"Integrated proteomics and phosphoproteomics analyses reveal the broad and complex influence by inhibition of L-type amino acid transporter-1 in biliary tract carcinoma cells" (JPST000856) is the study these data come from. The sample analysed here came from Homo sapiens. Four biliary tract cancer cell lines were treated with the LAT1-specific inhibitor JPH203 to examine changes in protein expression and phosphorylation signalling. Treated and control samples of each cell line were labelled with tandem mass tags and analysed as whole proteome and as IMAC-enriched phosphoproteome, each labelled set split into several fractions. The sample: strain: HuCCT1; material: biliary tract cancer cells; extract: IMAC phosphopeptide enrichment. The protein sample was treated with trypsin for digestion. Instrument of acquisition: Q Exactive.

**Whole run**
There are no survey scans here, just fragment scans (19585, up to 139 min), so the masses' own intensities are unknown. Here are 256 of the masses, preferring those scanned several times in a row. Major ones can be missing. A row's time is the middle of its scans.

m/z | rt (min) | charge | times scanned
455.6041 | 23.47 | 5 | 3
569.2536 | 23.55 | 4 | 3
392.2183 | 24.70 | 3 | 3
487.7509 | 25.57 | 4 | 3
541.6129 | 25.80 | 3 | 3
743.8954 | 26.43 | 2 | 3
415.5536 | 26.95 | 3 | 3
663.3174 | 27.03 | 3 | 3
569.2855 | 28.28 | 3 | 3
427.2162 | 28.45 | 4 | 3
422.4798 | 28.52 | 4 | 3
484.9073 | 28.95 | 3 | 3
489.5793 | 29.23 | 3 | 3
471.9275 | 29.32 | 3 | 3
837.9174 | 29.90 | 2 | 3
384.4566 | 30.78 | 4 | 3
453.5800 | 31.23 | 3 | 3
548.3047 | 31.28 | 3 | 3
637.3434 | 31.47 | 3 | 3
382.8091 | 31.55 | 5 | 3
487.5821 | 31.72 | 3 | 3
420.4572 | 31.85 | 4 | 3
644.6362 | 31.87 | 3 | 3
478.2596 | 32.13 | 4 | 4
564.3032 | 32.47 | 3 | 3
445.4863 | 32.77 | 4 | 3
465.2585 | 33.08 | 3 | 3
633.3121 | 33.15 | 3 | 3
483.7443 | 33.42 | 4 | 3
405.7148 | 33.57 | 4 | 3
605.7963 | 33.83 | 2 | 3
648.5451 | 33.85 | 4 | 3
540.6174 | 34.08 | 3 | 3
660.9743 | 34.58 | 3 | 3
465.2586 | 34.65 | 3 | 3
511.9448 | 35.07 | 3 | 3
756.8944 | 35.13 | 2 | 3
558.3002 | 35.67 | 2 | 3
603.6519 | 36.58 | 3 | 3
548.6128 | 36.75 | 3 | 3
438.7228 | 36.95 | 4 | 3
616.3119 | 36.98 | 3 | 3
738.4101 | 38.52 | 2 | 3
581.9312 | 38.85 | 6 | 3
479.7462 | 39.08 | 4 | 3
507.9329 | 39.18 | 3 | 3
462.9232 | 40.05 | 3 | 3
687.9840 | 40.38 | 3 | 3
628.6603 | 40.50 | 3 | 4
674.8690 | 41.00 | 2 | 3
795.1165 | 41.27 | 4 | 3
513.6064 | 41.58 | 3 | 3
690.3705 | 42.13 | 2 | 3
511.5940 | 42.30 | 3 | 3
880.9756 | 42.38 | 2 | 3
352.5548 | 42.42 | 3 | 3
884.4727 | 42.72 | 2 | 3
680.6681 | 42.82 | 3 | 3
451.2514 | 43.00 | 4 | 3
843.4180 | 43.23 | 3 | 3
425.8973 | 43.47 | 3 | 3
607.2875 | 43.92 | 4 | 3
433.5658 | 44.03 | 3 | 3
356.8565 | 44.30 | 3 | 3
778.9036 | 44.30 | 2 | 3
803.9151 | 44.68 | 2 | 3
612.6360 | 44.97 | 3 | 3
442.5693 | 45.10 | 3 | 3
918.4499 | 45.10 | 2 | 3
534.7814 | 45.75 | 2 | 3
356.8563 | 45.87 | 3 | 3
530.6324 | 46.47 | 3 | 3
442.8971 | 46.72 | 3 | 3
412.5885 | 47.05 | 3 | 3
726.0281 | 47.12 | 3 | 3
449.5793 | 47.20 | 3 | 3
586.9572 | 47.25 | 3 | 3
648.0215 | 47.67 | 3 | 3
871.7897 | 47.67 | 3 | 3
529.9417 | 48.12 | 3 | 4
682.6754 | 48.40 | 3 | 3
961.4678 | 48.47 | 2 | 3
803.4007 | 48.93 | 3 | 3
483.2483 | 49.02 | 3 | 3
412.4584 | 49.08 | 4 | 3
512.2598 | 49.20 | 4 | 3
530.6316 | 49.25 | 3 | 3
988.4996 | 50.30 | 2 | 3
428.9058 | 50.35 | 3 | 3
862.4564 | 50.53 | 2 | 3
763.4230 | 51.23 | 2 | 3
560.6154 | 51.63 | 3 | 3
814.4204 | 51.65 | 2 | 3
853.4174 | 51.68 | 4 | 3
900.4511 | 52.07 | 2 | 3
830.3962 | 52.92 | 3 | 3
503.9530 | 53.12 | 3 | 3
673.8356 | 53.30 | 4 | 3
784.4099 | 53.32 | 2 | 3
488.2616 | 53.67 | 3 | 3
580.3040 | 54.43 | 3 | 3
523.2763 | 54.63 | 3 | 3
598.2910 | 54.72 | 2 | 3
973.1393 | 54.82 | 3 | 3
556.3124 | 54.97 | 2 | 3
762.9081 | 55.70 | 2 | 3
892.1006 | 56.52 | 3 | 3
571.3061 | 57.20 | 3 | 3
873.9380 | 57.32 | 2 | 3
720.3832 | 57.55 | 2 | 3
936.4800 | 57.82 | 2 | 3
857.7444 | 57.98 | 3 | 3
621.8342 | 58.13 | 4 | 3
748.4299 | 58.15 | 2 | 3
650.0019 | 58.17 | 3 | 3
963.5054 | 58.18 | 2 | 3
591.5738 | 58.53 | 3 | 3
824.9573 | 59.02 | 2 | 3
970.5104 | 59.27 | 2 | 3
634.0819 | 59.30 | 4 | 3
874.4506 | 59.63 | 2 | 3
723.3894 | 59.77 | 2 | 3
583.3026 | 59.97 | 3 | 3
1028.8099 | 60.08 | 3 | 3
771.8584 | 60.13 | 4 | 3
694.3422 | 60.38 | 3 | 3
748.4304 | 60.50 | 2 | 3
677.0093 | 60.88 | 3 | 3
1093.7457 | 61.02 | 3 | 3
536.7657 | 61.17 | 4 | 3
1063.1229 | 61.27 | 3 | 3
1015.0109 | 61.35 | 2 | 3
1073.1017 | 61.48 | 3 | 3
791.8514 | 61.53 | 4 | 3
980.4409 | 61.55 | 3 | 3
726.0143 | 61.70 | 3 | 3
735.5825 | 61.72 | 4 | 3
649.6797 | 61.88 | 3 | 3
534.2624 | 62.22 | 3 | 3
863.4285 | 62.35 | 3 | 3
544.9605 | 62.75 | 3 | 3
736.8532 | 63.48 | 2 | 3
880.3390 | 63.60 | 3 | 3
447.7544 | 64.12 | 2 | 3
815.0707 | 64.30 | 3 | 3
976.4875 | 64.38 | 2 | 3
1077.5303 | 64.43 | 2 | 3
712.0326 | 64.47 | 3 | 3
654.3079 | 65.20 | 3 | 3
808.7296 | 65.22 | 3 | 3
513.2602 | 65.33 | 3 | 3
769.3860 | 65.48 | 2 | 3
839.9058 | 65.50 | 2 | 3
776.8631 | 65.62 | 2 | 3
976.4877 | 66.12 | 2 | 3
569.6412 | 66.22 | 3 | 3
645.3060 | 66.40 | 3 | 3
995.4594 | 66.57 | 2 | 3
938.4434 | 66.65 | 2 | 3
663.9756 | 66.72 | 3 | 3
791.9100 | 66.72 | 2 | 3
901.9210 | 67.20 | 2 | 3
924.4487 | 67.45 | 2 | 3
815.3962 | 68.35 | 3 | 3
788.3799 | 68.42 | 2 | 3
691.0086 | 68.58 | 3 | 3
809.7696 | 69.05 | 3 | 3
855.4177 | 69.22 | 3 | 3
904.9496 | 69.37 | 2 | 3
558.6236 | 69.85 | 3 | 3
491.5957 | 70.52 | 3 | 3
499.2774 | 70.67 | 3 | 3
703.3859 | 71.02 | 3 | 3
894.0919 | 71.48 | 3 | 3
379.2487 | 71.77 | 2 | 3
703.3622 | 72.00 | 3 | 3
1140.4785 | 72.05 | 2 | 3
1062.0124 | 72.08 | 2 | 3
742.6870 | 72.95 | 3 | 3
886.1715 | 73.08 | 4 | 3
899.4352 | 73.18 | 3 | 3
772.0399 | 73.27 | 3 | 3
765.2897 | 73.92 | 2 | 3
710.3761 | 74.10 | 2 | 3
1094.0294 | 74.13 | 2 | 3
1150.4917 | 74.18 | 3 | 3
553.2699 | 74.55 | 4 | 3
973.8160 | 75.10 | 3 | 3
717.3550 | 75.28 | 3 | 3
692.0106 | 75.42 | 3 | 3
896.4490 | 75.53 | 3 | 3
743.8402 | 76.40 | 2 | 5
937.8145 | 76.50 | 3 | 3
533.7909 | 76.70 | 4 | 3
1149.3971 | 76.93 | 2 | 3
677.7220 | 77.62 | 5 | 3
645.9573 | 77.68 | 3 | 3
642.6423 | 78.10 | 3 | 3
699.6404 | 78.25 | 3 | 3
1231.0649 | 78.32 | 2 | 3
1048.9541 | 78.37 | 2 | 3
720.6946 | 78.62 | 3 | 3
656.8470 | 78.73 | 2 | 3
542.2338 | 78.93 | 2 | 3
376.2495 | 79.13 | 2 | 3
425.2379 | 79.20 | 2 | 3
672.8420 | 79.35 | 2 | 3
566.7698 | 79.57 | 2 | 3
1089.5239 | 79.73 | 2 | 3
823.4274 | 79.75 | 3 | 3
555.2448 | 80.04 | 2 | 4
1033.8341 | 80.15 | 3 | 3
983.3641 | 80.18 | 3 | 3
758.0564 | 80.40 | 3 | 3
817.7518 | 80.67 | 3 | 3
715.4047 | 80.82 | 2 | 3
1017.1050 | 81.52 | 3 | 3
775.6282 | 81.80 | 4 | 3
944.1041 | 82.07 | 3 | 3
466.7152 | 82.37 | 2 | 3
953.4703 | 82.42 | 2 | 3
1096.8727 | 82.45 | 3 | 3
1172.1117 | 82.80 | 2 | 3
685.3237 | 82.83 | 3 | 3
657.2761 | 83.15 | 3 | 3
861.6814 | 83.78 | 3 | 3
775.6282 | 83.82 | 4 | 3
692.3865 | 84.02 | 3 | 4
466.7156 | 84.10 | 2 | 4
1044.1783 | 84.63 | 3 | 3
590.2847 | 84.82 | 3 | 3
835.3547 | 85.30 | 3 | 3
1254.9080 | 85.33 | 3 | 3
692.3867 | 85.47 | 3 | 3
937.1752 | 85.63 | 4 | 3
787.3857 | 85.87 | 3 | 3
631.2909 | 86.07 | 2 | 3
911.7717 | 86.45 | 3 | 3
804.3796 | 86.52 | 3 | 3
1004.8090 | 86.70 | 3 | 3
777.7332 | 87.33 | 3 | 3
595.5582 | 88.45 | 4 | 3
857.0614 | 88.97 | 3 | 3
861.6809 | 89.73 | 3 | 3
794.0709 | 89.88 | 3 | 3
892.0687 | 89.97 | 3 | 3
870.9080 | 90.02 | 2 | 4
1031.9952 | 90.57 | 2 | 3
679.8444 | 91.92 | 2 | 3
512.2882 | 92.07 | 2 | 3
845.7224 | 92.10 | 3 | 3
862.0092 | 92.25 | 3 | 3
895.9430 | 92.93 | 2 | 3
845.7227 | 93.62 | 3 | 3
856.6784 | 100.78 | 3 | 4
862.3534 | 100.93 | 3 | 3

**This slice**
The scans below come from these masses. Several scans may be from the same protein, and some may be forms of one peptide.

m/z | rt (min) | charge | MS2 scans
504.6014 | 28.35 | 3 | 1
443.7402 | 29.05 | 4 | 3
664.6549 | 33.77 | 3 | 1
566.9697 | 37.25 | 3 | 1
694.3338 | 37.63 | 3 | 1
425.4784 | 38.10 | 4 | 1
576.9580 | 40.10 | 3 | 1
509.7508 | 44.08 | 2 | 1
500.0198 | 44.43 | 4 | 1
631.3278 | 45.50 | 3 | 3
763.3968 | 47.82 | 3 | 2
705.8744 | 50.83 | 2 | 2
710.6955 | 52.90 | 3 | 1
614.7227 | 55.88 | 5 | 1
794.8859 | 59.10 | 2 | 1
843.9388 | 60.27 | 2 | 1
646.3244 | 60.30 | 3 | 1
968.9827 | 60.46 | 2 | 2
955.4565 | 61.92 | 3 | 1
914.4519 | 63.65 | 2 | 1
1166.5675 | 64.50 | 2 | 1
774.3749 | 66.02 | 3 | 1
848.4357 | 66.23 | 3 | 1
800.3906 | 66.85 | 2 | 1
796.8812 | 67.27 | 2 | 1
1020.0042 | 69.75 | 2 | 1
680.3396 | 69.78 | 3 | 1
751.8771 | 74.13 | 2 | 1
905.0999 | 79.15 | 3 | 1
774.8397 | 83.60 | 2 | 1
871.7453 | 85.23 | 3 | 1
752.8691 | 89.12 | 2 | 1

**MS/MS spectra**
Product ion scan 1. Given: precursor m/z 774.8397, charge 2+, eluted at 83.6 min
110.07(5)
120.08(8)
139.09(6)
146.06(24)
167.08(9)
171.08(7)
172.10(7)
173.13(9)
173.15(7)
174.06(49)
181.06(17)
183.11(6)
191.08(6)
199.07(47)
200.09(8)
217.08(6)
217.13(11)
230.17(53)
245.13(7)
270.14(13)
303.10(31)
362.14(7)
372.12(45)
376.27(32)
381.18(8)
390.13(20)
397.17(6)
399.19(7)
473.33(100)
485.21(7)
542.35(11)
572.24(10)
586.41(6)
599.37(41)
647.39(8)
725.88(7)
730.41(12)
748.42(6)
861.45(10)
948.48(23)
Possible peptides:
1. [Acetyl]-MESISMMGS[Phospho]PK[TMT6plex] [0.99]
Source protein: Metalloreductase STEAP2 (STEAP2, Q8NFT2)
Peak identities: 376.27 y1, 473.33 y2, 174.06 b1, 303.10 b2, 390.13 b3, 542.35 y3-H3PO4, 599.37 y4-H3PO4, 730.41 y5-H3PO4, 861.45 y6-H3PO4, 948.48 y7-H3PO4, 372.12 b3-H2O, 485.21 b4-H2O, 572.24 b5-H2O, 146.06 a1, 362.14 a3, 199.07 int(ES-H2O), 217.08 int(ES), 230.17 intact tag

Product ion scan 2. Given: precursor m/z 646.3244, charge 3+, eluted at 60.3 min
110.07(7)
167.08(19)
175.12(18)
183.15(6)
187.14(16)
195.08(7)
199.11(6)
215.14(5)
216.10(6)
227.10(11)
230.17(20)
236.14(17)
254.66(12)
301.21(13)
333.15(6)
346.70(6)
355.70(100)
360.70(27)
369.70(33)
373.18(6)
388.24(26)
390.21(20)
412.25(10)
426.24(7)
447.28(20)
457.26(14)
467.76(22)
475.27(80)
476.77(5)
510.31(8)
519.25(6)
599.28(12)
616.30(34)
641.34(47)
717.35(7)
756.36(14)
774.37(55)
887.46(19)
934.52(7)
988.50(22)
Possible peptides:
1. [TMT6plex]-ASSPS[Phospho]PLTIGTPESQR [0.98]
Source protein: mRNA-decapping enzyme 1A (DCP1A, Q9NPI6)
Peak identities: 175.12 y1, 390.21 y3, 519.25 y4, 616.30 y5, 717.35 y6, 774.37 y7, 887.46 y8, 988.50 y9, 301.21 b1, 388.24 b2, 475.27 b3, 373.18 y3-NH3, 599.28 y5-NH3, 756.36 y7-H2O, 457.26 b3-H2O, 641.34 b5-H3PO4, 447.28 a3, 187.14 int(LT-CO), 199.11 int(TP), 215.14 int(LT), 216.10 int(SQ), 227.10 int(PE), 230.17 intact tag

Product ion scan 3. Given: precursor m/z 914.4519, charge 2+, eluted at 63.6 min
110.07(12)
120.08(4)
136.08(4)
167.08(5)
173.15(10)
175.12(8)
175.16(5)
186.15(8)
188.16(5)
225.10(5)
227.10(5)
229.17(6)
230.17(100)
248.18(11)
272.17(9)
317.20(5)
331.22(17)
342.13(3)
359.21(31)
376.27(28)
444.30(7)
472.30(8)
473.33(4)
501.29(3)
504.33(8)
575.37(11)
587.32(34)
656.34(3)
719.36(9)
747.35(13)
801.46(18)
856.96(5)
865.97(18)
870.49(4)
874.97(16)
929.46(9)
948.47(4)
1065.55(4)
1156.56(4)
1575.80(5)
Possible peptides:
1. [TMT6plex]-EIDC[Carbamidomethyl]LS[Phospho]PEAQK[TMT6plex] [0.99]
Source protein: Leucine-rich repeat flightless-interacting protein 1 (LRRFIP1, Q32MZ4)
Peak identities: 376.27 y1, 504.33 y2, 575.37 y3, 801.46 y5, 359.21 b1, 472.30 b2, 587.32 b3, 747.35 b4, 870.49 y6-H3PO4, 929.46 b6-H3PO4, 331.22 a1, 444.30 a2, 719.36 a4, 227.10 int(PE), 230.17 intact tag

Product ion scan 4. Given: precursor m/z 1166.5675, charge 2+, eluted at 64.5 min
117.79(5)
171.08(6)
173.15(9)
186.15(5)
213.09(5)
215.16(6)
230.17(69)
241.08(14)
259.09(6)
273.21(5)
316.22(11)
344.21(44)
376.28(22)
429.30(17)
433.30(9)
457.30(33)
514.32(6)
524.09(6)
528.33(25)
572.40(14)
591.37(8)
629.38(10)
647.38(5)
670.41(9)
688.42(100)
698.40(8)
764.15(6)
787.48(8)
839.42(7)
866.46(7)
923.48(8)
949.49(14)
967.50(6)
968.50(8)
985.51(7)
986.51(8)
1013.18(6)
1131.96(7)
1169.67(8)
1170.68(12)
Possible peptides:
1. [TMT6plex]-NLATS[Phospho]ADT[Phospho]PPSTVPGTGK[TMT6plex] [0.35]
2. [TMT6plex]-NLATSADT[Phospho]PPST[Phospho]VPGTGK[TMT6plex] [0.30]
3. [TMT6plex]-NLATS[Phospho]ADTPPST[Phospho]VPGTGK[TMT6plex] [0.15]
4. [TMT6plex]-NLATSADT[Phospho]PPS[Phospho]TVPGTGK[TMT6plex] [0.05]
Source protein: Serine/threonine-protein kinase SMG1 (SMG1, Q96Q15)
Peak identities for the first candidate: 376.28 y1, 433.30 y2, 591.37 y4, 688.42 y5, 787.48 y6, 1169.67 y10, 344.21 b1, 457.30 b2, 528.33 b3, 629.38 b4, 670.41 y5-H2O, 698.40 b5-H3PO4, 316.22 a1, 429.30 a2, 230.17 intact tag

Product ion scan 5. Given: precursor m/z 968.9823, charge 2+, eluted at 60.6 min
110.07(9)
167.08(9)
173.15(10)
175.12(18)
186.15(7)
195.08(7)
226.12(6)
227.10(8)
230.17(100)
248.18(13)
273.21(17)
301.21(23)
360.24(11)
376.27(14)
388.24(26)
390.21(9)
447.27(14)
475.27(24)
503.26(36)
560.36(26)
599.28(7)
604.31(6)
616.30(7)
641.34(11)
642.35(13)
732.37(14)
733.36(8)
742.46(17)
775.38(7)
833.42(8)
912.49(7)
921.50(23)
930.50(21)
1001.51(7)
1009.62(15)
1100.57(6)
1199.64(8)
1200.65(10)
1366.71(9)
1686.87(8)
The same neutral mass as scan 2, in a different charge state and at about the same time. The peaks in common include that scan's b1, b2, b3, y1, y3 and y5.
Possible peptides:
1. [TMT6plex]-ASSPS[Phospho]PLTIGTPESQR [0.75]
2. [TMT6plex]-ASSPSPLTIGT[Phospho]PESQR [0.10]
3. [TMT6plex]-ASSPSPLT[Phospho]IGTPESQR [0.05]
Source protein: mRNA-decapping enzyme 1A (DCP1A, Q9NPI6)
Peak identities for the first candidate: 175.12 y1, 390.21 y3, 616.30 y5, 301.21 b1, 388.24 b2, 475.27 b3, 599.28 y5-NH3, 641.34 b5-H3PO4, 273.21 a1, 360.24 a2, 447.27 a3, 230.17 intact tag

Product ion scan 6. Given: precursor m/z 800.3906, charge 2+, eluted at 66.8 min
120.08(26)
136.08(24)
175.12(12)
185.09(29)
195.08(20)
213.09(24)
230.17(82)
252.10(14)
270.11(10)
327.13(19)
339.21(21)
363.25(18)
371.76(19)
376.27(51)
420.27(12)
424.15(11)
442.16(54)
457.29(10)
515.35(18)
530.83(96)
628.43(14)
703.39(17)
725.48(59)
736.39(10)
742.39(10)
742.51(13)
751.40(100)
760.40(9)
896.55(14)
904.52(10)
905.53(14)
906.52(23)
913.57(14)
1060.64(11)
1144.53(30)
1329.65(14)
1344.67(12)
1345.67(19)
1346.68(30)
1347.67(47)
Possible peptides:
1. [Acetyl]-S[Phospho]TGGDFGNPLRK[TMT6plex] [0.55]
2. [Acetyl]-ST[Phospho]GGDFGNPLRK[TMT6plex] [0.45]
Source protein: Ras-related protein Rab-6A (RAB6A, P20340)
Peak identities for the first candidate: 376.27 y1, 742.51 y4, 913.57 y6, 457.29 y6(2+), 1060.64 y7, 530.83 y7(2+), 515.35 y2-NH3, 628.43 y3-NH3, 725.48 y4-NH3, 896.55 y6-NH3, 213.09 b2-H3PO4, 270.11 b3-H3PO4, 327.13 b4-H3PO4, 442.16 b5-H3PO4, 751.40 parent-H3PO4(2+), 120.08 Imm-F, 230.17 intact tag

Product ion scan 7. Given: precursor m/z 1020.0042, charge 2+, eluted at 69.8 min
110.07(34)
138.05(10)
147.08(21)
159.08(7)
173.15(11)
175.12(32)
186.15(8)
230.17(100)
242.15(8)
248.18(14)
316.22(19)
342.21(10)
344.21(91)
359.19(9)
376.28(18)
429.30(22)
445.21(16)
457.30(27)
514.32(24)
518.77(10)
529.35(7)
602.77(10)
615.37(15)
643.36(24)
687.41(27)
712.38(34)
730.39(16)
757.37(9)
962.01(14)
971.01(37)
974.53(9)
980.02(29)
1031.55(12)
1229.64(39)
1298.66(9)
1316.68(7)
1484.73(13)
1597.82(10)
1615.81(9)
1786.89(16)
Possible peptides:
1. [TMT6plex]-NLGES[Phospho]PTGSAESAGIALR [0.90]
2. [TMT6plex]-NLGESPT[Phospho]GSAESAGIALR [0.10]
Source protein: Chloride channel protein 2 (CLCN2, P51788)
Peak identities for the first candidate: 175.12 y1, 529.35 y5, 687.41 y7, 974.53 y10, 1031.55 y11, 1229.64 y13, 344.21 b1, 457.30 b2, 514.32 b3, 643.36 b4, 342.21 y3-NH3, 1298.66 y14-H3PO4, 1484.73 y16-H3PO4, 1597.82 y17-H3PO4, 712.38 b5-H3PO4, 316.22 a1, 429.30 a2, 615.37 a4, 971.01 parent-H3PO4(2+), 159.08 int(TG), 242.15 int(AGI), 230.17 intact tag

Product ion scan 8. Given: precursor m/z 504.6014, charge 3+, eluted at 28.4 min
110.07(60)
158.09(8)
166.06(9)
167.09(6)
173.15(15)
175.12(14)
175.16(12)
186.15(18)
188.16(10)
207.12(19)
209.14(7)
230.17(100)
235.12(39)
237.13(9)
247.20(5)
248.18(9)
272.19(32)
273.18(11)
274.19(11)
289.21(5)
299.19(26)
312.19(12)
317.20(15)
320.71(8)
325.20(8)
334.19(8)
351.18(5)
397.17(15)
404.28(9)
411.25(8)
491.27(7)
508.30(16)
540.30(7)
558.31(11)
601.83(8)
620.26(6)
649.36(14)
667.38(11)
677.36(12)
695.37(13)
Possible peptides: not identified

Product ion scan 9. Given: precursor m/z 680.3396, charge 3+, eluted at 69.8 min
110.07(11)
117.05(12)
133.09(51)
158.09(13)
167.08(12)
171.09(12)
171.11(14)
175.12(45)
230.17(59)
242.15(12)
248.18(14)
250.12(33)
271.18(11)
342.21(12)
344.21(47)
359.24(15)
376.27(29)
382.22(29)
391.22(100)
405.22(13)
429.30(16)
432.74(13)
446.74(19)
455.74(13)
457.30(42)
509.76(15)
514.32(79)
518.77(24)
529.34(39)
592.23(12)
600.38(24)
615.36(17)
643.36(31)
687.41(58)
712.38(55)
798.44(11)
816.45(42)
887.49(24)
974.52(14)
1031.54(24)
The same neutral mass as scan 7, in a different charge state and at about the same time. Recurring here: that scan's b2, b3, b4, y1, y5, y7, y10 and y11.
Possible peptides:
1. [TMT6plex]-NLGES[Phospho]PTGSAESAGIALR [0.99]
Source protein: Chloride channel protein 2 (CLCN2, P51788)
Peak identities: 175.12 y1, 359.24 y3, 529.34 y5, 600.38 y6, 687.41 y7, 816.45 y8, 887.49 y9, 974.52 y10, 1031.54 y11, 344.21 b1, 457.30 b2, 514.32 b3, 643.36 b4, 158.09 y1-NH3, 271.18 y2-NH3, 342.21 y3-NH3, 798.44 y8-H2O, 712.38 b5-H3PO4, 429.30 a2, 615.36 a4, 171.11 int(LG), 242.15 int(AGI), 230.17 intact tag

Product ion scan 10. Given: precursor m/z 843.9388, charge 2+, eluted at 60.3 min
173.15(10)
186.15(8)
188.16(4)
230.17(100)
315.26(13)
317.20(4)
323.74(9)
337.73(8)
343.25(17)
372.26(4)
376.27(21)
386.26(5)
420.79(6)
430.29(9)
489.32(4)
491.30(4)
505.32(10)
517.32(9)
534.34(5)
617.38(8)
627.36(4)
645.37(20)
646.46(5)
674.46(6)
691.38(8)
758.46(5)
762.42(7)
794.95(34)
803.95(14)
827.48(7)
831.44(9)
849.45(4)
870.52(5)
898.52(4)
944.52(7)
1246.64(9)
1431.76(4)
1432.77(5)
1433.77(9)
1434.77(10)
Possible peptides:
1. [TMT6plex]-LSSQIS[Phospho]AGEEK[TMT6plex] [0.99]
Source protein: Protein LYRIC (MTDH, Q86UE4)
Peak identities: 376.27 y1, 505.32 y2, 691.38 y4, 762.42 y5, 343.25 b1, 430.29 b2, 517.32 b3, 645.37 b4, 758.46 b5, 831.44 y6-H3PO4, 944.52 y7-H3PO4, 1246.64 y10-H3PO4, 627.36 b4-H2O, 827.48 b6-H3PO4, 898.52 b7-H3PO4, 315.26 a1, 489.32 a3, 617.38 a4, 794.95 parent-H3PO4(2+), 230.17 intact tag

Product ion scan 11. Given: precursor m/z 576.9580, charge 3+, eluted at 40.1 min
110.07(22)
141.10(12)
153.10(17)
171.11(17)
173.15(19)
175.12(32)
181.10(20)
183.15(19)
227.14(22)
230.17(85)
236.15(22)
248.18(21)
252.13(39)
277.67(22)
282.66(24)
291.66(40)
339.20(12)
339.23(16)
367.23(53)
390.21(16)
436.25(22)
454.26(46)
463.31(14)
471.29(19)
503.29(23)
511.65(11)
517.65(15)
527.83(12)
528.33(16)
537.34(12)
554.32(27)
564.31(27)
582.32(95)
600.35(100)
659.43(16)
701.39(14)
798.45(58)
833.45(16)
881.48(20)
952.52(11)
Possible peptides:
1. [TMT6plex]-HSQPAT[Phospho]PTPLQSR [0.99]
Source protein: PDZ and LIM domain protein 7 (PDLIM7, Q9NR12)
Peak identities: 175.12 y1, 390.21 y3, 503.29 y4, 600.35 y5, 701.39 y6, 798.45 y7, 367.23 b1, 454.26 b2, 582.32 b3, 291.66 b3(2+), 881.48 y8-H3PO4, 952.52 y9-H3PO4, 436.25 b2-H2O, 564.31 b3-H2O, 282.66 b3-H2O(2+), 833.45 b6-H3PO4, 339.23 a1, 554.32 a3, 339.20 int(PLQ), 110.07 Imm-H, 230.17 intact tag

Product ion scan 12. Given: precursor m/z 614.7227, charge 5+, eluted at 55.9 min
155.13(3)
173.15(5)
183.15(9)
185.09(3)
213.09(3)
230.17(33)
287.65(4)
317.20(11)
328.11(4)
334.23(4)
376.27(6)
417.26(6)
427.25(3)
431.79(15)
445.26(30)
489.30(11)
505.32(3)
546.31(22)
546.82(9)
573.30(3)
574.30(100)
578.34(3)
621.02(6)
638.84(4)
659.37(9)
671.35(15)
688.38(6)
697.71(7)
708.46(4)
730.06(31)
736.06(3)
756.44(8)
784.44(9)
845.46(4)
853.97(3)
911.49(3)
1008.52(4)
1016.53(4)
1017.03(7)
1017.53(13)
Possible peptides:
1. [TMT6plex]-SQEPIPDDQK[TMT6plex]VS[Phospho]DDDK[TMT6plex]EK[TMT6plex] [0.99]
Source protein: Protein LYRIC (MTDH, Q86UE4)
Peak identities: 376.27 y1, 505.32 y2, 431.79 y3(2+), 489.30 y4(2+), 546.82 y5(2+), 317.20 b1, 445.26 b2, 574.30 b3, 671.35 b4, 784.44 b5, 638.84 y7-H3PO4(2+), 688.38 y8-H3PO4(2+), 427.25 b2-H2O, 417.26 a2, 546.31 a3, 756.44 a5, 185.09 int(PD-CO), 213.09 int(PD), 328.11 int(PDD), 230.17 intact tag

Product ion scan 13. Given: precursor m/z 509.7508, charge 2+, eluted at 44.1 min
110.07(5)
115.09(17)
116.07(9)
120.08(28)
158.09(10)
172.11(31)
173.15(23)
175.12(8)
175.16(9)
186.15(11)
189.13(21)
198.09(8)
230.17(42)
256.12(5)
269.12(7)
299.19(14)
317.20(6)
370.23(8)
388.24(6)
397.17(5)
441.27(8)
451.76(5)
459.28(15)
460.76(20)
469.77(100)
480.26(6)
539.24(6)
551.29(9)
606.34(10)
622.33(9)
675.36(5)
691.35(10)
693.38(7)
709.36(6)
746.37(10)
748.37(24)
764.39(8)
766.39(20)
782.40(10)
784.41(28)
Possible peptides:
1. [TMT6plex]-S[Phospho]AAYAAR [0.99]
Source protein: S-adenosylmethionine synthase isoform type-1 (MAT1A, Q00266) (or a close relative)
Peak identities: 175.12 y1, 480.26 y4, 551.29 y5, 622.33 y6, 397.17 b1, 539.24 b3, 158.09 y1-NH3, 370.23 b2-H3PO4, 441.27 b3-H3PO4, 675.36 b5-H3PO4, 460.76 parent-H3PO4(2+), 230.17 intact tag

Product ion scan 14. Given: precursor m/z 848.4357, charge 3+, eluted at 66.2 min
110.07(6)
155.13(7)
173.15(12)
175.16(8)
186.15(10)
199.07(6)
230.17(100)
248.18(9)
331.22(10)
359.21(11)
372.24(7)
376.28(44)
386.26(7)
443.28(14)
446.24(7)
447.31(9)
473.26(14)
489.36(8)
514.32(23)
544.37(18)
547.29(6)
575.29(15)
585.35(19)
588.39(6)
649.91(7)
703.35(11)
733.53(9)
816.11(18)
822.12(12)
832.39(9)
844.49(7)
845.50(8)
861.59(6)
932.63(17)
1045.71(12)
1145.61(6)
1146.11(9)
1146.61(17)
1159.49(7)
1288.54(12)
Possible peptides:
1. [TMT6plex]-RVILRSYHEEEADS[Phospho]TAK[TMT6plex] at M+1 [0.35]
2. [TMT6plex]-RVILRSYHEEEADST[Phospho]AK[TMT6plex] at M+1 [0.15]
3. [TMT6plex]-AAAAAAAPSGGGGGGEEERLEEK[TMT6plex] [0.10]
4. [TMT6plex]-RVILRSY[Phospho]HEEEADSTAK[TMT6plex] at M+1 [0.10]
Source protein: Cell cycle checkpoint control protein RAD9A (RAD9A, Q99638), if the peptide is right
Peak identities for the first candidate: 376.28 y1, 447.31 y2, 1159.49 y8, 1288.54 y9, 110.07 Imm-H, 230.17 intact tag

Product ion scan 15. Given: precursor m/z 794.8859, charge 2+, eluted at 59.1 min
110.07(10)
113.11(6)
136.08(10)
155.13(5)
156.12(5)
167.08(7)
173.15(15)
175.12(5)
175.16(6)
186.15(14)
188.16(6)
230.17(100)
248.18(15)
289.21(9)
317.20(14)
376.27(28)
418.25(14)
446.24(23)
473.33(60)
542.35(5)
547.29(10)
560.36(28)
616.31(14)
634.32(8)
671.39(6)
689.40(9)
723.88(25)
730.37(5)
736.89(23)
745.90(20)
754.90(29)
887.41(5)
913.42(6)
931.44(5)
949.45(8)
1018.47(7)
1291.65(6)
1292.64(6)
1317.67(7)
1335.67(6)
Possible peptides:
1. [TMT6plex]-SETSWES[Phospho]PK[TMT6plex] [0.50]
2. [TMT6plex]-SETS[Phospho]WESPK[TMT6plex] [0.50]
Source protein: Protein LYRIC (MTDH, Q86UE4)
Peak identities for the first candidate: 376.27 y1, 473.33 y2, 317.20 b1, 446.24 b2, 547.29 b3, 634.32 b4, 949.45 b6, 542.35 y3-H3PO4, 671.39 y4-H3PO4, 616.31 b4-H2O, 931.44 b6-H2O, 1018.47 b7-H3PO4, 289.21 a1, 418.25 a2, 745.90 parent-H3PO4(2+), 230.17 intact tag

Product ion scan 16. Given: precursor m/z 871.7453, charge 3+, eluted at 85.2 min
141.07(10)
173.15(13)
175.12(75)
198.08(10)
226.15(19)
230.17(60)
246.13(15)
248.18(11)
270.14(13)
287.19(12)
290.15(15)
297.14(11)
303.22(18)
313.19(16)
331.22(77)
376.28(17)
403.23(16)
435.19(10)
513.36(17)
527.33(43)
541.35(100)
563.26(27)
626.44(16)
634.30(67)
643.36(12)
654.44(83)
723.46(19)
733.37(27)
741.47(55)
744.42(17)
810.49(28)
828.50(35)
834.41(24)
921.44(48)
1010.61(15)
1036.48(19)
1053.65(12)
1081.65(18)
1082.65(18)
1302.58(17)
Possible peptides: no confident match

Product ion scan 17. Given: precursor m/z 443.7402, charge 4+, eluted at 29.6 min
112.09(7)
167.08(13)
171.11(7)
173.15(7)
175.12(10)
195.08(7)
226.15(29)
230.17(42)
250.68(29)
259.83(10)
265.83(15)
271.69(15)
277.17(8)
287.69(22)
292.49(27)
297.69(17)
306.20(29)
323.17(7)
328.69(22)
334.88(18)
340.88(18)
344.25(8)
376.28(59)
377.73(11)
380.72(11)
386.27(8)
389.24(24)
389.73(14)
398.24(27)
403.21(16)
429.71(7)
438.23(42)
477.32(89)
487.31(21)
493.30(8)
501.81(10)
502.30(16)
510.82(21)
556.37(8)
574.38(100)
Possible peptides: no peptide assigned

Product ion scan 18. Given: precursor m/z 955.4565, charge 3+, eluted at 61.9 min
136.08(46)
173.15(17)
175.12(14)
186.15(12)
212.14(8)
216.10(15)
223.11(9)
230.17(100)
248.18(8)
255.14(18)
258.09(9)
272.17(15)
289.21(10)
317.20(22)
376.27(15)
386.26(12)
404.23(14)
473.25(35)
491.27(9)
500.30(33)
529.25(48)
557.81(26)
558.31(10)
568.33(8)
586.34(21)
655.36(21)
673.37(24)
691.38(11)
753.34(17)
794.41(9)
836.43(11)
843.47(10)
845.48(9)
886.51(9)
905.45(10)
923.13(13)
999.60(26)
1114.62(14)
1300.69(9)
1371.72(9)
Possible peptides:
1. [TMT6plex]-SSSISYS[Phospho]QESGAAADDIK[TMT6plex]PC[Carbamidomethyl]PR [0.50]
2. [TMT6plex]-SSSISYSQES[Phospho]GAAADDIK[TMT6plex]PC[Carbamidomethyl]PR [0.30]
3. [TMT6plex]-SSSIS[Phospho]YSQESGAAADDIK[TMT6plex]PC[Carbamidomethyl]PR [0.05]
4. [TMT6plex]-SSS[Phospho]ISYSQESGAAADDIK[TMT6plex]PC[Carbamidomethyl]PR [0.05]
Source protein: E3 ubiquitin-protein ligase RNF19A (RNF19A, Q9NV58)
Peak identities for the first candidate: 175.12 y1, 272.17 y2, 529.25 y4, 886.51 y5, 999.60 y6, 500.30 y6(2+), 1114.62 y7, 557.81 y7(2+), 1300.69 y9, 1371.72 y10, 317.20 b1, 404.23 b2, 491.27 b3, 691.38 b5, 255.14 y2-NH3, 473.25 b3-H2O, 586.34 b4-H2O, 673.37 b5-H2O, 836.43 b6-H2O, 289.21 a1, 216.10 int(SGA), 258.09 int(PC[Carbamidomethyl]), 136.08 Imm-Y, 230.17 intact tag

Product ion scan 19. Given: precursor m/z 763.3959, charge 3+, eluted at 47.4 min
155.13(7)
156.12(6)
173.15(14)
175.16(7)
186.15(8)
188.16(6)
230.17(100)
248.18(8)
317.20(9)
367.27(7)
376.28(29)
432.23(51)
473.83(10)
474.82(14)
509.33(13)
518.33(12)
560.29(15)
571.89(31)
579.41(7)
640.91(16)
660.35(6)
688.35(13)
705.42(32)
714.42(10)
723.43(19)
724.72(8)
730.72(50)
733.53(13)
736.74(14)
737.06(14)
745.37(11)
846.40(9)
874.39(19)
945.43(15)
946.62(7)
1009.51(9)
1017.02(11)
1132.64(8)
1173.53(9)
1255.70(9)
Possible peptides:
1. [TMT6plex]-SDQQGEALDS[Phospho]SQK[TMT6plex]K[TMT6plex] [0.90]
2. [TMT6plex]-SDQQGEALDSS[Phospho]QK[TMT6plex]K[TMT6plex] [0.10]
Source protein: Leucine-rich repeat flightless-interacting protein 1 (LRRFIP1, Q32MZ4)
Peak identities for the first candidate: 376.28 y1, 733.53 y2, 367.27 y2(2+), 474.82 y4(2+), 317.20 b1, 432.23 b2, 560.29 b3, 688.35 b4, 745.37 b5, 509.33 y5-H3PO4(2+), 723.43 y9-H3PO4(2+), 660.35 a4, 230.17 intact tag

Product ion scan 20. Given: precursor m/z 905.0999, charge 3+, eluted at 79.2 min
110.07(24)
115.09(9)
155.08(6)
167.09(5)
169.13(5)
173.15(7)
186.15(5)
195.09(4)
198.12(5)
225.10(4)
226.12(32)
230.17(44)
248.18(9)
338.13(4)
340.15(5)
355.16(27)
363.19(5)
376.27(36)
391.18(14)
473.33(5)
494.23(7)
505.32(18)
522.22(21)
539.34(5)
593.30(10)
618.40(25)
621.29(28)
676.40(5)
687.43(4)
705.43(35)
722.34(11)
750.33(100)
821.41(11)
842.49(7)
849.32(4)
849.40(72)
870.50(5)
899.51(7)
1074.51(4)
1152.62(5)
Possible peptides:
1. [TMT6plex]-C[Carbamidomethyl]MVEVPQ[Deamidated]ELET[Phospho]STGHSLEK[TMT6plex] [0.30]
2. [TMT6plex]-C[Carbamidomethyl]MVEVPQELET[Phospho]STGHSLEK[TMT6plex] at M+1 [0.20]
3. [TMT6plex]-C[Carbamidomethyl]MVEVPQELETS[Phospho]TGHSLEK[TMT6plex] at M+1 [0.20]
4. [TMT6plex]-C[Carbamidomethyl]MVEVPQELETST[Phospho]GHSLEK[TMT6plex] at M+1 [0.15]
Source protein: Leucine-rich repeat flightless-interacting protein 1 (LRRFIP1, Q32MZ4)
Peak identities for the first candidate: 376.27 y1, 505.32 y2, 618.40 y3, 705.43 y4, 842.49 y5, 899.51 y6, 1074.51 b7, 687.43 y4-H2O, 110.07 Imm-H, 230.17 intact tag

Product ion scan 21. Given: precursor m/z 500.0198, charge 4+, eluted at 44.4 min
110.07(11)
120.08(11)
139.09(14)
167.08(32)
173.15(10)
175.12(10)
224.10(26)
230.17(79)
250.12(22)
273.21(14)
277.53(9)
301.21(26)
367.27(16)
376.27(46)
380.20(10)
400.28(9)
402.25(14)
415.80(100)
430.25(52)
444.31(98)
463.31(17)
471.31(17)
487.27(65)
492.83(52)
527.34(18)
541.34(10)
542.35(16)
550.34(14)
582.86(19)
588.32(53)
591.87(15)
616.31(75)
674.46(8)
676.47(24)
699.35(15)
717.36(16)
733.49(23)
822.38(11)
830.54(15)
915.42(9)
Possible peptides:
1. [TMT6plex]-AEGETES[Phospho]PGPK[TMT6plex]K[TMT6plex] [0.99]
Source protein: Insulin-induced gene 2 protein (INSIG2, Q9Y5U4)
Peak identities: 376.27 y1, 367.27 y2(2+), 415.80 y3(2+), 277.53 y3(3+), 444.31 y4(2+), 492.83 y5(2+), 301.21 b1, 430.25 b2, 487.27 b3, 616.31 b4, 717.36 b5, 527.34 y6-H3PO4(2+), 591.87 y7-H3PO4(2+), 699.35 b5-H2O, 915.42 b7-H3PO4, 273.21 a1, 402.25 a2, 588.32 a4, 230.17 intact tag

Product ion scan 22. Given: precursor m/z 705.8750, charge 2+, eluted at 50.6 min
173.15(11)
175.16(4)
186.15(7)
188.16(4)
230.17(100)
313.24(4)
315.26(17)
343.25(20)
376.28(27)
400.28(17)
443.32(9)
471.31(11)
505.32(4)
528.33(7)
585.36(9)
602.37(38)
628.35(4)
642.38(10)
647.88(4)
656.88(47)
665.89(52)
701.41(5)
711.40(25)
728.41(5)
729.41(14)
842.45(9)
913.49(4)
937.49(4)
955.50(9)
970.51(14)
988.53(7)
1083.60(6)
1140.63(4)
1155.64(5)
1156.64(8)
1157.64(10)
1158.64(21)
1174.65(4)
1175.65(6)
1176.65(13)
Possible peptides:
1. [TMT6plex]-LGAGGGS[Phospho]PEK[TMT6plex] [0.99]
Source protein: E3 ubiquitin-protein ligase CHIP (STUB1, Q9UNE7)
Peak identities: 376.28 y1, 505.32 y2, 602.37 y3, 343.25 b1, 400.28 b2, 471.31 b3, 528.33 b4, 585.36 b5, 642.38 b6, 728.41 y5-H3PO4, 842.45 y7-H3PO4, 913.49 y8-H3PO4, 970.51 y9-H3PO4, 711.40 b7-H3PO4, 937.49 b9-H3PO4, 315.26 a1, 443.32 a3, 656.88 parent-H3PO4(2+), 230.17 intact tag

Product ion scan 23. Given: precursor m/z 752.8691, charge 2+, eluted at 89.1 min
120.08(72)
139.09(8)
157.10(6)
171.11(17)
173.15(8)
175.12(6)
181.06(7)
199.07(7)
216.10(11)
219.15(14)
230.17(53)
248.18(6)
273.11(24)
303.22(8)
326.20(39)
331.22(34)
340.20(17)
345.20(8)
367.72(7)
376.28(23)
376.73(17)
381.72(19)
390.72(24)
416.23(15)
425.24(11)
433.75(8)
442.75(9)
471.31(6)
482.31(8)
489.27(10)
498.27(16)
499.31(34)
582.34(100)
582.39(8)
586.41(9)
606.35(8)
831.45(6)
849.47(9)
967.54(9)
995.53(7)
Possible peptides: none found

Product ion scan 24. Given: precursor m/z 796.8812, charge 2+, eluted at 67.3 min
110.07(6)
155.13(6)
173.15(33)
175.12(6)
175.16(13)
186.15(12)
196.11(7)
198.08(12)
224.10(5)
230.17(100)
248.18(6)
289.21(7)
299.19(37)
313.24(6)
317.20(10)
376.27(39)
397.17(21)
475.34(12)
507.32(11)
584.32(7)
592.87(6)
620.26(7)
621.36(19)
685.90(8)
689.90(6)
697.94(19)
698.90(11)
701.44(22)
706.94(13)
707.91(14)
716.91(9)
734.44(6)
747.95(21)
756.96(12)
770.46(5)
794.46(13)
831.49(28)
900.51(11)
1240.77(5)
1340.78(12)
Possible peptides:
1. [TMT6plex]-S[Phospho]PTS[Phospho]PLNMK[TMT6plex] [0.95]
Source protein: SWI/SNF-related matrix-associated actin-dependent regulator of chromatin subfamily A member 1 (SMARCA1, P28370)
Peak identities: 376.27 y1, 507.32 y2, 621.36 y3, 734.44 y4, 831.49 y5, 397.17 b1, 900.51 y6-H3PO4, 230.17 intact tag

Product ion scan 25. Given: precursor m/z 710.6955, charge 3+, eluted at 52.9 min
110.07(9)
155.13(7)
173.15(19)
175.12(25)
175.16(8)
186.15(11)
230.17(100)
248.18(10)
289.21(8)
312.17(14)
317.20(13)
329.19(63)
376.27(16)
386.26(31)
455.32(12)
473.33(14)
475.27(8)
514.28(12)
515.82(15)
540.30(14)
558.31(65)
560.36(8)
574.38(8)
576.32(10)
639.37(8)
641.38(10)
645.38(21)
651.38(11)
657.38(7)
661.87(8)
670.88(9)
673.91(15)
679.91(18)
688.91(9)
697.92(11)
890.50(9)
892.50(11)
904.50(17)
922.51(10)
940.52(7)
Possible peptides:
1. [TMT6plex]-SGTT[Phospho]PK[TMT6plex]PVINST[Phospho]PGR [0.50]
2. [TMT6plex]-SGTTPK[TMT6plex]PVINS[Phospho]T[Phospho]PGR [0.25]
3. [TMT6plex]-SGTT[Phospho]PK[TMT6plex]PVINS[Phospho]TPGR [0.15]
Source protein: Cell division cycle 5-like protein (CDC5L, Q99459)
Peak identities for the first candidate: 175.12 y1, 329.19 y3, 317.20 b1, 475.27 b3, 312.17 y3-NH3, 922.51 y9-H3PO4, 688.91 y11-H3PO4(2+), 558.31 b4-H3PO4, 289.21 a1, 230.17 intact tag

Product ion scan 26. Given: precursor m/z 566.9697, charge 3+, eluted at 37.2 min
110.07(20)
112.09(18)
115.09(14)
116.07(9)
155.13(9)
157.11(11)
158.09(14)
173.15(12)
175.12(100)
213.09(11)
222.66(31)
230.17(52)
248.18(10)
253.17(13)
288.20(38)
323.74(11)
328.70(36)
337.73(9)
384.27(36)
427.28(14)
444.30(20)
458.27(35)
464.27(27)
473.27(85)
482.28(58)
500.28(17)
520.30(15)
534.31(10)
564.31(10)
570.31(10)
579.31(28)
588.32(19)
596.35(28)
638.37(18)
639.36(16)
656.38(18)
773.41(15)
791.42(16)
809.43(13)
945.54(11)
Possible peptides:
1. [TMT6plex]-SK[TMT6plex]S[Phospho]SDPDLRR [0.45]
2. [TMT6plex]-SK[TMT6plex]SS[Phospho]DPDLRR [0.35]
3. [TMT6plex]-S[Phospho]K[TMT6plex]SSDPDLRR [0.10]
Source protein: Zinc finger C3H1 domain-containing protein (ZFC3H1, O60293)
Peak identities for the first candidate: 175.12 y1, 444.30 y3, 222.66 y3(2+), 656.38 y5, 328.70 y5(2+), 337.73 b2(2+), 157.11 y1-H2O, 158.09 y1-NH3, 427.28 y3-NH3, 638.37 y5-H2O, 639.36 y5-NH3, 945.54 b5-H3PO4, 473.27 b5-H3PO4(2+), 579.31 b7-H3PO4(2+), 534.31 parent-H3PO4(3+), 213.09 int(DP), 112.09 Imm-R-NH3, 230.17 intact tag

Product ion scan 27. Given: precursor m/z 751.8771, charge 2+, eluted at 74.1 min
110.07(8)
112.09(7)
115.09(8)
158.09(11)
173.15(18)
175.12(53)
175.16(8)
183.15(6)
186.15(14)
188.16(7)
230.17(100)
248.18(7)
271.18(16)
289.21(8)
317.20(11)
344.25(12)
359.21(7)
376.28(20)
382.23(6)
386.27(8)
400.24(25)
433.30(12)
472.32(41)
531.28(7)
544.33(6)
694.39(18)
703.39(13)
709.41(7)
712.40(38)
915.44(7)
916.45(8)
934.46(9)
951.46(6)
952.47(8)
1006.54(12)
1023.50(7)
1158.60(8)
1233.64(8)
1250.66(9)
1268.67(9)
Possible peptides:
1. [TMT6plex]-ST[Phospho]MTVSDAILR [0.85]
2. [TMT6plex]-STMT[Phospho]VSDAILR [0.05]
Source protein: Sorting nexin-11 (SNX11, Q9Y5W9)
Peak identities for the first candidate: 175.12 y1, 472.32 y4, 317.20 b1, 158.09 y1-NH3, 271.18 y2-NH3, 400.24 b2-H3PO4, 531.28 b3-H3PO4, 289.21 a1, 112.09 Imm-R-NH3, 230.17 intact tag

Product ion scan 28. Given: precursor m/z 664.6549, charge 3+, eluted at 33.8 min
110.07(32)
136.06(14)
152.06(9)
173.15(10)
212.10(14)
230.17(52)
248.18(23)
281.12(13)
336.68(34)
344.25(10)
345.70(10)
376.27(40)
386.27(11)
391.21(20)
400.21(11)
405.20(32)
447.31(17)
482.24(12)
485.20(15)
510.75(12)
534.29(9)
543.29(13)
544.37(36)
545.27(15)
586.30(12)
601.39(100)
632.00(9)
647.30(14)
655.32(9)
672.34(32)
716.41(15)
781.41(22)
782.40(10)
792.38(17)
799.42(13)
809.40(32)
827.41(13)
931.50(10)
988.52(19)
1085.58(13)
Possible peptides:
1. [TMT6plex]-RGC[Carbamidomethyl]S[Phospho]HPGGSADGPAK[TMT6plex] [0.99]
Source protein: DNA repair protein complementing XP-C cells (XPC, Q01831)
Peak identities: 376.27 y1, 447.31 y2, 544.37 y3, 601.39 y4, 716.41 y5, 931.50 y8, 988.52 y9, 1085.58 y10, 543.29 y10(2+), 386.27 b1, 534.29 y10-H2O(2+), 586.30 b3-NH3, 672.34 b4-H3PO4, 336.68 b4-H3PO4(2+), 809.40 b5-H3PO4, 405.20 b5-H3PO4(2+), 482.24 b7-H3PO4(2+), 510.75 b8-H3PO4(2+), 647.30 b11-H3PO4(2+), 632.00 parent-H3PO4(3+), 212.10 int(PGG), 485.20 int(PGGSAD), 110.07 Imm-H, 230.17 intact tag

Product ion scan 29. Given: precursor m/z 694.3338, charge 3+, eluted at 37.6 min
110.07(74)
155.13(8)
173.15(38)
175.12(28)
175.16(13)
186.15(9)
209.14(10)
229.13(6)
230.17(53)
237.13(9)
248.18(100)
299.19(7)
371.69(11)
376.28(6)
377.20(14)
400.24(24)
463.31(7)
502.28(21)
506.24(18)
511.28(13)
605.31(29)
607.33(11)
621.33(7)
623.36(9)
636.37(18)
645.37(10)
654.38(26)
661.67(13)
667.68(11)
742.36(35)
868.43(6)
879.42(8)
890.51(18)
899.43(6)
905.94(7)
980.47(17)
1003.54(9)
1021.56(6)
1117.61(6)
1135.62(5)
Possible peptides:
1. [TMT6plex]-ARS[Phospho]TSATDTHHVEMAR at M+2 [0.40]
2. [TMT6plex]-ARSTS[Phospho]ATDTHHVEMAR at M+2 [0.25]
3. [TMT6plex]-ARST[Phospho]SATDTHHVEMAR at M+2 [0.20]
4. [TMT6plex]-ARSTSAT[Phospho]DTHHVEMAR at M+2 [0.10]
Source protein: Branched-chain alpha-ketoacid dehydrogenase kinase (BCKDK, O14874)
Peak identities for the first candidate: 175.12 y1, 377.20 y3, 506.24 y4, 605.31 y5, 742.36 y6, 371.69 y6(2+), 879.42 y7, 980.47 y8, 229.13 y2-NH3, 868.43 b14-H3PO4(2+), 110.07 Imm-H, 230.17 intact tag

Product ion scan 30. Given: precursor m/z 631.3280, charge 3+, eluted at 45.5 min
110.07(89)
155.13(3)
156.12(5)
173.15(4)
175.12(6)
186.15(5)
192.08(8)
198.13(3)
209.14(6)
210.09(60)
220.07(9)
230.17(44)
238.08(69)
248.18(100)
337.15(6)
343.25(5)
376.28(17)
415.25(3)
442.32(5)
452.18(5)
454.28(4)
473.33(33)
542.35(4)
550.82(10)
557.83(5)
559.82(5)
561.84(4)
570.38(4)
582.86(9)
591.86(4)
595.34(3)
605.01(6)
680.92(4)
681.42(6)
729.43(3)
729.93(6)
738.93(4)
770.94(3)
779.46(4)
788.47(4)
Possible peptides: not identified

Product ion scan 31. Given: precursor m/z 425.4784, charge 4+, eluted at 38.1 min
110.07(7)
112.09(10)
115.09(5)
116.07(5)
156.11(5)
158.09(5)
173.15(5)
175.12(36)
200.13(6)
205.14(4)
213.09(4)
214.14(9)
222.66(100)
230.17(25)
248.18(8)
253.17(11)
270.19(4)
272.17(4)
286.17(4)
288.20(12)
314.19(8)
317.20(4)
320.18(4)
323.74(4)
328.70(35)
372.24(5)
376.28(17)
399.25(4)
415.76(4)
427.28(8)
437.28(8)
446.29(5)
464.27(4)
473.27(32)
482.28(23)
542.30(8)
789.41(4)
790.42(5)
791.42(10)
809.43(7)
Possible peptides:
1. [TMT6plex]-SK[TMT6plex]S[Phospho]SDPDLRR [0.65]
2. [TMT6plex]-SK[TMT6plex]SS[Phospho]DPDLRR [0.25]
3. [TMT6plex]-S[Phospho]K[TMT6plex]SSDPDLRR [0.10]
Source protein: Zinc finger C3H1 domain-containing protein (ZFC3H1, O60293)
Peak identities for the first candidate: 175.12 y1, 222.66 y3(2+), 328.70 y5(2+), 317.20 b1, 158.09 y1-NH3, 314.19 y2-NH3, 427.28 y3-NH3, 214.14 y3-NH3(2+), 542.30 y4-NH3, 320.18 y5-NH3(2+), 372.24 b3-H3PO4(2+), 415.76 b4-H3PO4(2+), 473.27 b5-H3PO4(2+), 213.09 int(DP), 270.19 int(LR), 112.09 Imm-R-NH3, 230.17 intact tag

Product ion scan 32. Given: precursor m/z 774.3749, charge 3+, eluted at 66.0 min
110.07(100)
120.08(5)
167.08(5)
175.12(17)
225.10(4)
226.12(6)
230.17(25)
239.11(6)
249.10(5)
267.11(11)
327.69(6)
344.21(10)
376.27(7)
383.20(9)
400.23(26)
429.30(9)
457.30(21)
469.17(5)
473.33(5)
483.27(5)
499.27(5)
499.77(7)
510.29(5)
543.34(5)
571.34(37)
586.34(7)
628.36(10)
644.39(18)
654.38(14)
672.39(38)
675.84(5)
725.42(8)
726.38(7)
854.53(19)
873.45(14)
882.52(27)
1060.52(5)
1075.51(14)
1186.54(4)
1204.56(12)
Possible peptides:
1. [TMT6plex]-GGLNTPLHESDFSGVT[Phospho]PQR [0.95]
Source protein: Cell division cycle 5-like protein (CDC5L, Q99459)
Peak identities: 175.12 y1, 400.23 y3, 344.21 b2, 457.30 b3, 571.34 b4, 672.39 b5, 882.52 b7, 510.29 b8(2+), 675.84 b11(2+), 383.20 y3-NH3, 483.27 y4-H3PO4, 726.38 y7-H3PO4, 873.45 y8-H3PO4, 1075.51 y10-H3PO4, 1204.56 y11-H3PO4, 654.38 b5-H2O, 429.30 a3, 543.34 a4, 644.39 a5, 854.53 a7, 226.12 int(PQ), 239.11 int(HE-CO), 249.10 int(HE-H2O), 267.11 int(HE), 469.17 int(HESD), 110.07 Imm-H, 120.08 Imm-F, 230.17 intact tag

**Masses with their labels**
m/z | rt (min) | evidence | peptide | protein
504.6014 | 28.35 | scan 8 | unassigned | -
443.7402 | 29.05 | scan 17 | unassigned | -
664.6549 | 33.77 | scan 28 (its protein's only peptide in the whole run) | [TMT6plex]-RGC[Carbamidomethyl]S[Phospho]HPGGSADGPAK[TMT6plex] | XPC (rests on one peptide)
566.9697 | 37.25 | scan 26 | [TMT6plex]-SK[TMT6plex]S[Phospho]SDPDLRR (site uncertain) | ZFC3H1
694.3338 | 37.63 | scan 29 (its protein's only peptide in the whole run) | [TMT6plex]-ARS[Phospho]TSATDTHHVEMAR at M+2 (site uncertain) | BCKDK (rests on one peptide)
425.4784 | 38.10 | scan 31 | [TMT6plex]-SK[TMT6plex]S[Phospho]SDPDLRR (site uncertain) | ZFC3H1
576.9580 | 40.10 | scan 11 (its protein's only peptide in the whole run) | [TMT6plex]-HSQPAT[Phospho]PTPLQSR | PDLIM7 (rests on one peptide)
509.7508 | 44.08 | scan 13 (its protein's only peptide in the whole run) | [TMT6plex]-S[Phospho]AAYAAR | MAT1A (or a close relative) (rests on one peptide)
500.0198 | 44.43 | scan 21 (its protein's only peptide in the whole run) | [TMT6plex]-AEGETES[Phospho]PGPK[TMT6plex]K[TMT6plex] | INSIG2 (rests on one peptide)
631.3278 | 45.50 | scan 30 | unassigned | -
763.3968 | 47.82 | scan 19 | [TMT6plex]-SDQQGEALDS[Phospho]SQK[TMT6plex]K[TMT6plex] (site uncertain) | LRRFIP1
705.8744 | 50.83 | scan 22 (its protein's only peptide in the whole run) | [TMT6plex]-LGAGGGS[Phospho]PEK[TMT6plex] | STUB1 (rests on one peptide)
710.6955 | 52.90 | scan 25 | [TMT6plex]-SGTT[Phospho]PK[TMT6plex]PVINST[Phospho]PGR (site uncertain) | CDC5L
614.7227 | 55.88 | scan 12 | [TMT6plex]-SQEPIPDDQK[TMT6plex]VS[Phospho]DDDK[TMT6plex]EK[TMT6plex] | MTDH
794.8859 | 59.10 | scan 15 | [TMT6plex]-SETSWES[Phospho]PK[TMT6plex] (site uncertain) | MTDH
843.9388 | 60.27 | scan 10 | [TMT6plex]-LSSQIS[Phospho]AGEEK[TMT6plex] | MTDH
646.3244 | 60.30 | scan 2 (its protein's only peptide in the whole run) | [TMT6plex]-ASSPS[Phospho]PLTIGTPESQR | DCP1A (rests on one peptide)
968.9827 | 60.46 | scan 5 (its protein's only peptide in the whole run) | [TMT6plex]-ASSPS[Phospho]PLTIGTPESQR (site uncertain) | DCP1A (rests on one peptide)
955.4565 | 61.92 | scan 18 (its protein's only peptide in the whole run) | [TMT6plex]-SSSISYS[Phospho]QESGAAADDIK[TMT6plex]PC[Carbamidomethyl]PR (site uncertain) | RNF19A (rests on one peptide)
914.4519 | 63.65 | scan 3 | [TMT6plex]-EIDC[Carbamidomethyl]LS[Phospho]PEAQK[TMT6plex] | LRRFIP1
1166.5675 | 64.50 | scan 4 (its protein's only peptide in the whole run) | [TMT6plex]-NLATS[Phospho]ADT[Phospho]PPSTVPGTGK[TMT6plex] (site uncertain) | SMG1 (rests on one peptide)
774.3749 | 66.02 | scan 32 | [TMT6plex]-GGLNTPLHESDFSGVT[Phospho]PQR | CDC5L
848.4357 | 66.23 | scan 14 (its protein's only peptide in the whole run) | [TMT6plex]-RVILRSYHEEEADS[Phospho]TAK[TMT6plex] at M+1 (only a guess) | RAD9A, if the peptide is right (rests on one peptide)
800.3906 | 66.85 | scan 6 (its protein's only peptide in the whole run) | [Acetyl]-S[Phospho]TGGDFGNPLRK[TMT6plex] (site uncertain) | RAB6A (rests on one peptide)
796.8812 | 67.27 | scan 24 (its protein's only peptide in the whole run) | [TMT6plex]-S[Phospho]PTS[Phospho]PLNMK[TMT6plex] | SMARCA1 (rests on one peptide)
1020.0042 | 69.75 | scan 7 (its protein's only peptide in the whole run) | [TMT6plex]-NLGES[Phospho]PTGSAESAGIALR (site uncertain) | CLCN2 (rests on one peptide)
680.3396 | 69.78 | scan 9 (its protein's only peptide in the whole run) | [TMT6plex]-NLGES[Phospho]PTGSAESAGIALR | CLCN2 (rests on one peptide)
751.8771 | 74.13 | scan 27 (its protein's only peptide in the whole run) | [TMT6plex]-ST[Phospho]MTVSDAILR (site uncertain) | SNX11 (rests on one peptide)
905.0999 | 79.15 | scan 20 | [TMT6plex]-C[Carbamidomethyl]MVEVPQ[Deamidated]ELET[Phospho]STGHSLEK[TMT6plex] (modification uncertain) | LRRFIP1
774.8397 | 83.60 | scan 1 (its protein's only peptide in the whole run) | [Acetyl]-MESISMMGS[Phospho]PK[TMT6plex] | STEAP2 (rests on one peptide)
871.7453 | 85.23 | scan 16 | unassigned | -
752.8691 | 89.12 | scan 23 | unassigned | -

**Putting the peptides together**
- Scans 3, 19 and 20: 3 peptides of Leucine-rich repeat flightless-interacting protein 1 (LRRFIP1, Q32MZ4). These scans cover residues 11-21, 456-474 and 555-568 of its 808 residues.
- Scans 10, 12 and 15: 3 peptides of Protein LYRIC (MTDH, Q86UE4). These scans cover residues 293-303, 415-432 and 562-570 of its 582 residues.
- Scans 25 and 32: 2 peptides of Cell division cycle 5-like protein (CDC5L, Q99459). These scans cover residues 381-399 and 427-441 of its 802 residues.